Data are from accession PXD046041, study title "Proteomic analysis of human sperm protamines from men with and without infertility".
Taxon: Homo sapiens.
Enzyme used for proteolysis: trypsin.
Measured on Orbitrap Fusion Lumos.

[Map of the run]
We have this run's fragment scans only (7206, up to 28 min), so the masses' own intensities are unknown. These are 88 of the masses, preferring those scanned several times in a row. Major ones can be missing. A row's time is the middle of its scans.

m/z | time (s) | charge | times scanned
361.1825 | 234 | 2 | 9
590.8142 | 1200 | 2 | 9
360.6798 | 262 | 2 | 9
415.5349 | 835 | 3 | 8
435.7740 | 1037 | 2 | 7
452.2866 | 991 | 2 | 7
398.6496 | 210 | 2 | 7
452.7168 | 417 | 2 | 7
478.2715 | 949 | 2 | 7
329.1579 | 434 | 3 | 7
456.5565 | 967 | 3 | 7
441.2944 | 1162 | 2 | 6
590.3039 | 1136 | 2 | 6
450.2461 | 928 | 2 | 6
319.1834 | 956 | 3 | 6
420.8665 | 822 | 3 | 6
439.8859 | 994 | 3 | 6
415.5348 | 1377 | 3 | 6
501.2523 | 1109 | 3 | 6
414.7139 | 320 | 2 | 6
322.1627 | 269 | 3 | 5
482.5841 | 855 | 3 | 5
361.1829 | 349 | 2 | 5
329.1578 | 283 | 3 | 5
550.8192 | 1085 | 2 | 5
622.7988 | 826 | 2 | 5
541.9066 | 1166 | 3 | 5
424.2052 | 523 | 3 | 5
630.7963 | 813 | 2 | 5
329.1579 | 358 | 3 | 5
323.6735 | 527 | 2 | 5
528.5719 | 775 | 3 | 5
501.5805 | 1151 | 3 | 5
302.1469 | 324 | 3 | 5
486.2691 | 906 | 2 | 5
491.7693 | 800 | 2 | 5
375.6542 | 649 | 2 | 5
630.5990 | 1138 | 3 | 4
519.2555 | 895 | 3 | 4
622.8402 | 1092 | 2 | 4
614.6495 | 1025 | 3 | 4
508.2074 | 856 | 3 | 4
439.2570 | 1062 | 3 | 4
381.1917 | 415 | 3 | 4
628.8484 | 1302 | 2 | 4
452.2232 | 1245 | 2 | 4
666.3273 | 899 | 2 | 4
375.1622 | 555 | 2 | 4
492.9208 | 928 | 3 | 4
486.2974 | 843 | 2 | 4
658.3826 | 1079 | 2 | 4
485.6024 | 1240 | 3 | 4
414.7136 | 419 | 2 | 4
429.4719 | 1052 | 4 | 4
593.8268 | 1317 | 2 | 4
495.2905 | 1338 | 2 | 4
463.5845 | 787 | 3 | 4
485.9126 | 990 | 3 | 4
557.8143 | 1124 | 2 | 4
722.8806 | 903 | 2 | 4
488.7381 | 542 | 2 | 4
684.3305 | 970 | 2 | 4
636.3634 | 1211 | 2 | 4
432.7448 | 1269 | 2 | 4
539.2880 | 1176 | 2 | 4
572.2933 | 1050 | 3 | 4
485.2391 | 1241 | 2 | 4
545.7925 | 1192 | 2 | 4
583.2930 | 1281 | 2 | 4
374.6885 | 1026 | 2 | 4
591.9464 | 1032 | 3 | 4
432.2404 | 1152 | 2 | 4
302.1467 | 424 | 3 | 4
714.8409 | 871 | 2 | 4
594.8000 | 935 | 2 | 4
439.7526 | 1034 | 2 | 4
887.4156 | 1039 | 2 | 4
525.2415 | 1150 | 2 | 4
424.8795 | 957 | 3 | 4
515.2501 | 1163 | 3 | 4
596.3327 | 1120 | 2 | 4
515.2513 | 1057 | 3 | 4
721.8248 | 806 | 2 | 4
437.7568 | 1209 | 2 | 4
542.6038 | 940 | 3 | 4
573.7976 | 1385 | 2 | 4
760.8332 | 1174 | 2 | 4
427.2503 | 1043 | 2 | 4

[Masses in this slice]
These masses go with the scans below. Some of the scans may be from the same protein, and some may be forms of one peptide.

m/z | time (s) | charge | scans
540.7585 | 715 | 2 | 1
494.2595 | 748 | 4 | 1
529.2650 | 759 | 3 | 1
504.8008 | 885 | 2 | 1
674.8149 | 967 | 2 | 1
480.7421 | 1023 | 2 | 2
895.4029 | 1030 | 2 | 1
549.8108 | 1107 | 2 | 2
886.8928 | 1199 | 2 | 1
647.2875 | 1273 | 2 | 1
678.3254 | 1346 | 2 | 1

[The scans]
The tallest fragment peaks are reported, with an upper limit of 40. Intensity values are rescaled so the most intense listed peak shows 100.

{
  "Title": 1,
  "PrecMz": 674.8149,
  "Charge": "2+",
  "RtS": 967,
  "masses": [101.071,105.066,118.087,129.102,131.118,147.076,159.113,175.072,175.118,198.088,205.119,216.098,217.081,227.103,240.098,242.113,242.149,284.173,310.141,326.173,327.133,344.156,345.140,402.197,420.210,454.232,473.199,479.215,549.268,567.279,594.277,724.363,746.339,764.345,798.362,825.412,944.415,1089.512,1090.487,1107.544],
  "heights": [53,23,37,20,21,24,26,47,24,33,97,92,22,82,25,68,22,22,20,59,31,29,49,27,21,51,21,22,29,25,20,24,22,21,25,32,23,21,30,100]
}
Annotated peaks: y1 = 118.087, y2 = 205.119, y4 = 420.210, y7 = 764.345, y10 = 1089.512, y4-H2O = 402.197, y7-H2O = 746.339, b3-H2O = 242.113, b6-H2O = 567.279, internal-PEV = 326.173, internal-QSE-H2O = 327.133, internal-QSE = 345.140, internal-PEVQ = 454.232, internal-QSEQ = 473.199, immonium Q = 101.071
Assignment: ASTPEVQSEQSSV (fairly high)

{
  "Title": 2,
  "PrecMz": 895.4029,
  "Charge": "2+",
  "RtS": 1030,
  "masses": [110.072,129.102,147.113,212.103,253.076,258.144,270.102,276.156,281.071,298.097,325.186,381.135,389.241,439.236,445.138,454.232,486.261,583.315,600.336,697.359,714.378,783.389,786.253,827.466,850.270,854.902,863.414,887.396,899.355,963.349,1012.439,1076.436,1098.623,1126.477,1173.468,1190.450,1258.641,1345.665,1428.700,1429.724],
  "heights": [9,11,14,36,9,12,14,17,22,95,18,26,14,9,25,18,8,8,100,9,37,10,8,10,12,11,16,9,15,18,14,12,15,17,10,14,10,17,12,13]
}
Annotated peaks: y1 = 147.113, y2 = 276.156, y3 = 389.241, y5 = 600.336, y6 = 714.378, y7 = 827.466, y10 = 1098.623, y11 = 1258.641, y12 = 1345.665, b2 = 298.097, b3 = 445.138, b7 = 850.270, b8 = 963.349, b9 = 1076.436, y1-H2O = 129.102, y2-H2O = 258.144, y4-NH3 = 486.261, y5-NH3 = 583.315, y6-NH3 = 697.359, b3-CH4SO = 381.135, b8-CH4SO = 899.355, b9-CH4SO = 1012.439, b10-CH4SO = 1126.477, b10-NH3 = 1173.468, a2 = 270.102, prec-CH4SO^2+ = 863.414, internal-NP = 212.103, internal-LNP = 325.186, internal-PNLE = 454.232, immonium H = 110.072
Assignment: C[Carbamidomethyl]HM[Oxidation]SC[Carbamidomethyl]SALLNPNLEK (high)

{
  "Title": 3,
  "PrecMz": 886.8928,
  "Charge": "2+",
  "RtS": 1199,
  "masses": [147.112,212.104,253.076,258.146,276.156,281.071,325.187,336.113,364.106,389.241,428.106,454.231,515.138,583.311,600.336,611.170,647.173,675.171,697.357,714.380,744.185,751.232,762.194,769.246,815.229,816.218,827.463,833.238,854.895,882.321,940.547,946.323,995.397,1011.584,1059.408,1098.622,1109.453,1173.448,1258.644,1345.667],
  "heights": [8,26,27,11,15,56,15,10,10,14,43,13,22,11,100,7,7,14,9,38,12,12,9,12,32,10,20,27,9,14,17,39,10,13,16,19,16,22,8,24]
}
Relative to scan 2, this peptide measures about 17.02 Da lighter. Recurring here: that scan's y1, y2, y3, y5, y6, y7, y10 and y11. Shifted by that mass: that scan's b2 to 281.071, b7 to 833.238, b8 to 946.323, b9 to 1059.408.
Annotated peaks: y1 = 147.112, y2 = 276.156, y3 = 389.241, y5 = 600.336, y6 = 714.380, y7 = 827.463, y8 = 940.547, y9 = 1011.584, y10 = 1098.622, y11 = 1258.644, b2 = 281.071, b3 = 428.106, b4 = 515.138, b5 = 675.171, b6 = 762.194, b7 = 833.238, b8 = 946.323, b9 = 1059.408, b10 = 1173.448, y2-H2O = 258.146, y5-NH3 = 583.311, y6-NH3 = 697.357, b3-CH4SO = 364.106, b5-CH4SO = 611.170, b6-H2O = 744.185, b7-CH4SO = 769.246, b7-H2O = 815.229, b8-CH4SO = 882.321, b10-CH4SO = 1109.453, a2 = 253.076, a5 = 647.173, prec-CH4SO^2+ = 854.895, internal-NP = 212.104, internal-LNP = 325.187, internal-PNLE = 454.231
Assignment: C[Pyro-carbamidomethyl]HM[Oxidation]SC[Carbamidomethyl]SALLNPNLEK (medium)

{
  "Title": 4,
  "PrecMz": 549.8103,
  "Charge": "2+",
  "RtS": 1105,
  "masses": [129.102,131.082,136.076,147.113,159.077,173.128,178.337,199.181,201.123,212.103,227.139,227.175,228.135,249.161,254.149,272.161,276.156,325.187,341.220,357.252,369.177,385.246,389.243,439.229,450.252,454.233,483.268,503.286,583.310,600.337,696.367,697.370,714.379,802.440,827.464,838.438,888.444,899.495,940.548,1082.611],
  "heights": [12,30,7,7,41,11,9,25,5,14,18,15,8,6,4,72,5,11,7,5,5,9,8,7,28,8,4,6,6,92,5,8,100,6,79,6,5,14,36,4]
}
Compared with scan 2, this peptide measures about 691.19 Da lighter. Shared peaks include scan 2's y1, y2, y3, y5, y6 and y7. Moved by the same mass: that scan's b8 to 272.161 (b3 here), b9 to 385.246 (b4 here).
Annotated peaks: y1 = 147.113, y2 = 276.156, y3 = 389.243, y4 = 503.286, y5 = 600.337, y6 = 714.379, y7 = 827.464, y8 = 940.548, b2 = 159.077, b3 = 272.161, b4 = 385.246, y1-H2O = 129.102, y5-NH3 = 583.310, y6-H2O = 696.367, b3-H2O = 254.149, a2 = 131.082, a4 = 357.252, internal-LL-CO = 199.181, internal-NP = 212.103, internal-LL = 227.175, internal-LN = 228.135, internal-LNP = 325.187, internal-LLN = 341.220, internal-LNPN = 439.229, internal-PNLE = 454.233
Assignment: SALLNPNLEK (high)

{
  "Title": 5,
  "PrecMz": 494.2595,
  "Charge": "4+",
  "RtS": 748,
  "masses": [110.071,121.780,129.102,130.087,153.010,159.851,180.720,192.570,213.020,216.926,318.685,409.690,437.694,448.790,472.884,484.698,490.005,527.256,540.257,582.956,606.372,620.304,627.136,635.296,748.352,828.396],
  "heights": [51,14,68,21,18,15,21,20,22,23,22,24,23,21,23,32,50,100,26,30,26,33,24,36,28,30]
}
Annotated peaks: y5 = 620.304, y7 = 828.396, y9^2+ = 527.256, y11^2+ = 635.296, y15^3+ = 582.956, b5 = 606.372, prec-NH3^4+ = 490.005, immonium H = 110.071
Assignment: KVLQHVSEPQAHQESTR (fairly high)

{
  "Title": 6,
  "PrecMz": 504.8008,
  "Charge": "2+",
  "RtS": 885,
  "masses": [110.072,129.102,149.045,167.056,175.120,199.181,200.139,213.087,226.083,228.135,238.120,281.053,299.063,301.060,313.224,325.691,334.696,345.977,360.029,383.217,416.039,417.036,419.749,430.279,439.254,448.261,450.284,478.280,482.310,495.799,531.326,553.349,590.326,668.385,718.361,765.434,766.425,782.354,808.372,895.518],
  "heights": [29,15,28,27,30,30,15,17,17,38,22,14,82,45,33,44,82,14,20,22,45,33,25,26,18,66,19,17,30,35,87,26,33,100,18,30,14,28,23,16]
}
Annotated peaks: y1 = 175.120, y4 = 430.279, y5 = 531.326, y6 = 668.385, y6^2+ = 334.696, y8^2+ = 419.749, y9 = 895.518, y9^2+ = 448.261, b3 = 228.135, b5 = 478.280, y6-H2O^2+ = 325.691, y9-H2O^2+ = 439.254, a3 = 200.139, a5 = 450.284, prec-H2O^2+ = 495.799, immonium H = 110.072
Assignment: LGGIHTIAAR (high)

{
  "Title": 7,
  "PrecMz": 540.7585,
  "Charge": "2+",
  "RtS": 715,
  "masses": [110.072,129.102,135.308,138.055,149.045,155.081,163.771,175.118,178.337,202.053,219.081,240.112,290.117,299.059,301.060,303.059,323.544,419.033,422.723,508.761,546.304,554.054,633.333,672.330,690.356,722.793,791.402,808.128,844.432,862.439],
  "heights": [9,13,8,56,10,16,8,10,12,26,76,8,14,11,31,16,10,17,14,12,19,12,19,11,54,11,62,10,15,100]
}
Annotated peaks: y1 = 175.118, y5 = 546.304, y6 = 633.333, y7 = 690.356, y8 = 791.402, y9 = 862.439, b2 = 219.081, b3 = 290.117, y9-H2O = 844.432, y9-H2O^2+ = 422.723, b2-CH4SO = 155.081, prec-CH4SO^2+ = 508.761
Assignment: AM[Oxidation]ATGSGSNLR (high)

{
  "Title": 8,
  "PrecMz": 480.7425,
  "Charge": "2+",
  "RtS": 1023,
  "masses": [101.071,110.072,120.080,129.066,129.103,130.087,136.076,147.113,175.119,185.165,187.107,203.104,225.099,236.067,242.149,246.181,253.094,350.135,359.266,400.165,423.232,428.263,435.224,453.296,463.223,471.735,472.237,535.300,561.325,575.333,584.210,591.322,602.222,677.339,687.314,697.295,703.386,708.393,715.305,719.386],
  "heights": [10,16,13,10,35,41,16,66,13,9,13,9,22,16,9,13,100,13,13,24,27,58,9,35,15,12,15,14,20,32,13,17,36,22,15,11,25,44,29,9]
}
Annotated peaks: y1 = 147.113, y2 = 246.181, y3 = 359.266, y5 = 561.325, y6 = 708.393, y7^2+ = 423.232, b2 = 253.094, b3 = 400.165, b5 = 602.222, b6 = 715.305, y1-H2O = 129.103, y1-NH3 = 130.087, b5-H2O = 584.210, b6-H2O = 697.295, a2 = 225.099, a6 = 687.314, prec-H2O^2+ = 471.735, internal-FSD = 350.135, internal-FSDL = 463.223, immonium H = 110.072, immonium F = 120.080
Assignment: DHFSDLVK (high)

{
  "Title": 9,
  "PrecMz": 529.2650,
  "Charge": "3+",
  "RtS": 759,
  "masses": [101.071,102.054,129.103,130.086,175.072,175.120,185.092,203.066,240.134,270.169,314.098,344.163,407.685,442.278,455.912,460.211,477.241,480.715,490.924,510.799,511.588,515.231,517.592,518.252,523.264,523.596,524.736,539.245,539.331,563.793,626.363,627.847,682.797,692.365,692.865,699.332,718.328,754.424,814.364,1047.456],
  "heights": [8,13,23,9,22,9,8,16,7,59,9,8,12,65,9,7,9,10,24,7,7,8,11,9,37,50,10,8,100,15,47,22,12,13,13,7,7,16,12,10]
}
Annotated peaks: y1 = 175.120, y4 = 442.278, y5 = 539.331, y5^2+ = 270.169, y6 = 626.363, y7 = 754.424, y10^2+ = 563.793, y11^2+ = 627.847, y12^2+ = 692.365, y13^3+ = 490.924, b2 = 203.066, b4 = 460.211, b8^2+ = 480.715, b9 = 1047.456, b3-H2O = 314.098, b7-H2O = 814.364, b7-H2O^2+ = 407.685, b9-H2O^2+ = 515.231, a2 = 175.072, prec-H2O^3+ = 523.264, prec-NH3^3+ = 523.596, internal-SP = 185.092, immonium Q = 101.071, immonium E = 102.054, y12^2+ iso1 = 692.865
Assignment: DSEKN[Deamidated]KEQSPPGLR (fairly high)

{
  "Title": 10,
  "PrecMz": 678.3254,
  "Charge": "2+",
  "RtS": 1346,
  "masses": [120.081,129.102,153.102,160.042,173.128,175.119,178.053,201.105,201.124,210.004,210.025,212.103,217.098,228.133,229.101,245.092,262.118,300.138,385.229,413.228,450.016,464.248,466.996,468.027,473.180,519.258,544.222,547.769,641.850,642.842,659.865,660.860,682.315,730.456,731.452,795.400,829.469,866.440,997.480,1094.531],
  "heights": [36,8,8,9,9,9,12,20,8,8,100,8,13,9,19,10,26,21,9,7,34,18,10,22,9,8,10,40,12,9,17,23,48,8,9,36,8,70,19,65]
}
Annotated peaks: y1 = 175.119, y4 = 519.258, y5 = 682.315, y6 = 795.400, y7 = 866.440, y8 = 997.480, y9 = 1094.531, y9^2+ = 547.769, b2 = 262.118, b2-NH3 = 245.092, b5-NH3 = 544.222, internal-PM-CO = 201.105, internal-NP = 212.103, internal-PM = 229.101, internal-PMA = 300.138, immonium F = 120.081
Assignment: FNPMAIYENTR (high)

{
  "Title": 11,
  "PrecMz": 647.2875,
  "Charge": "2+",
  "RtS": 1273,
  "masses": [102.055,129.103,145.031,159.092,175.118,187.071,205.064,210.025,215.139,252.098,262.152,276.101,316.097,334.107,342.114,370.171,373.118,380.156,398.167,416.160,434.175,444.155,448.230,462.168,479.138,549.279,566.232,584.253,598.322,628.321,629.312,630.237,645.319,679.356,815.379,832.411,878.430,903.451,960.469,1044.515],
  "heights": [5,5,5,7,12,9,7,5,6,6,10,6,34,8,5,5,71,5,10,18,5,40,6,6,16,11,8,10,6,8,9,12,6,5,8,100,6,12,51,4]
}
Annotated peaks: y1 = 175.118, y2 = 262.152, y3 = 448.230, y4 = 549.279, y6 = 832.411, y7 = 903.451, y8 = 960.469, b2 = 187.071, b3 = 334.107, b5 = 462.168, y5-H2O = 628.321, y5-NH3 = 629.312, y6-NH3 = 815.379, b3-H2O = 316.097, b4-H2O = 373.118, b5-CH4SO = 398.167, b5-H2O = 444.155, b6-H2O = 630.237, a1 = 102.055, internal-GM[Oxidation] = 205.064, internal-M[Oxidation]GA = 276.101, immonium W = 159.092
Assignment: EGM[Oxidation]GAWPTWSR (high)

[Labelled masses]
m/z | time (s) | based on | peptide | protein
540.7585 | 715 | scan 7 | AM[Oxidation]ATGSGSNLR | FAM209A
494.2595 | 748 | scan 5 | KVLQHVSEPQAHQESTR | SPACA9
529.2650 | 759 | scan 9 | DSEKN[Deamidated]KEQSPPGLR | FAM209A (or a close relative)
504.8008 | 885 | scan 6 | LGGIHTIAAR | C10orf120
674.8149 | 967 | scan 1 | ASTPEVQSEQSSV | SPACA1
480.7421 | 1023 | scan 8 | DHFSDLVK | C10orf120
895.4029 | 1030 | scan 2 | C[Carbamidomethyl]HM[Oxidation]SC[Carbamidomethyl]SALLNPNLEK | LYZL4
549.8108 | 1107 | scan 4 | SALLNPNLEK | LYZL4
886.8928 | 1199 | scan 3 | C[Pyro-carbamidomethyl]HM[Oxidation]SC[Carbamidomethyl]SALLNPNLEK (uncertain) | LYZL4, if the peptide is right
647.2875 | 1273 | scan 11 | EGM[Oxidation]GAWPTWSR | LYZL4
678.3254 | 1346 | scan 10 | FNPMAIYENTR | LYZL4

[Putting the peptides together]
- Scans 2, 4, 10 and 11: 4 peptides of Lysozyme-like protein 4 (LYZL4, Q96KX0). These scans cover residues 57-67, 92-106 and 119-129 of its 146 residues. Scan 3 may belong here too.
- Scans 6 and 8: 2 peptides of Uncharacterized protein C10orf120 (C10orf120, Q5SQS8). These scans cover residues 86-95 and 306-313 of its 335 residues.
- Scans 7 and 9: 2 peptides of Protein FAM209A (FAM209A, Q5JX71). These scans cover residues 78-91 and 136-146 of its 171 residues. 1 of the peptides could also come from a close relative.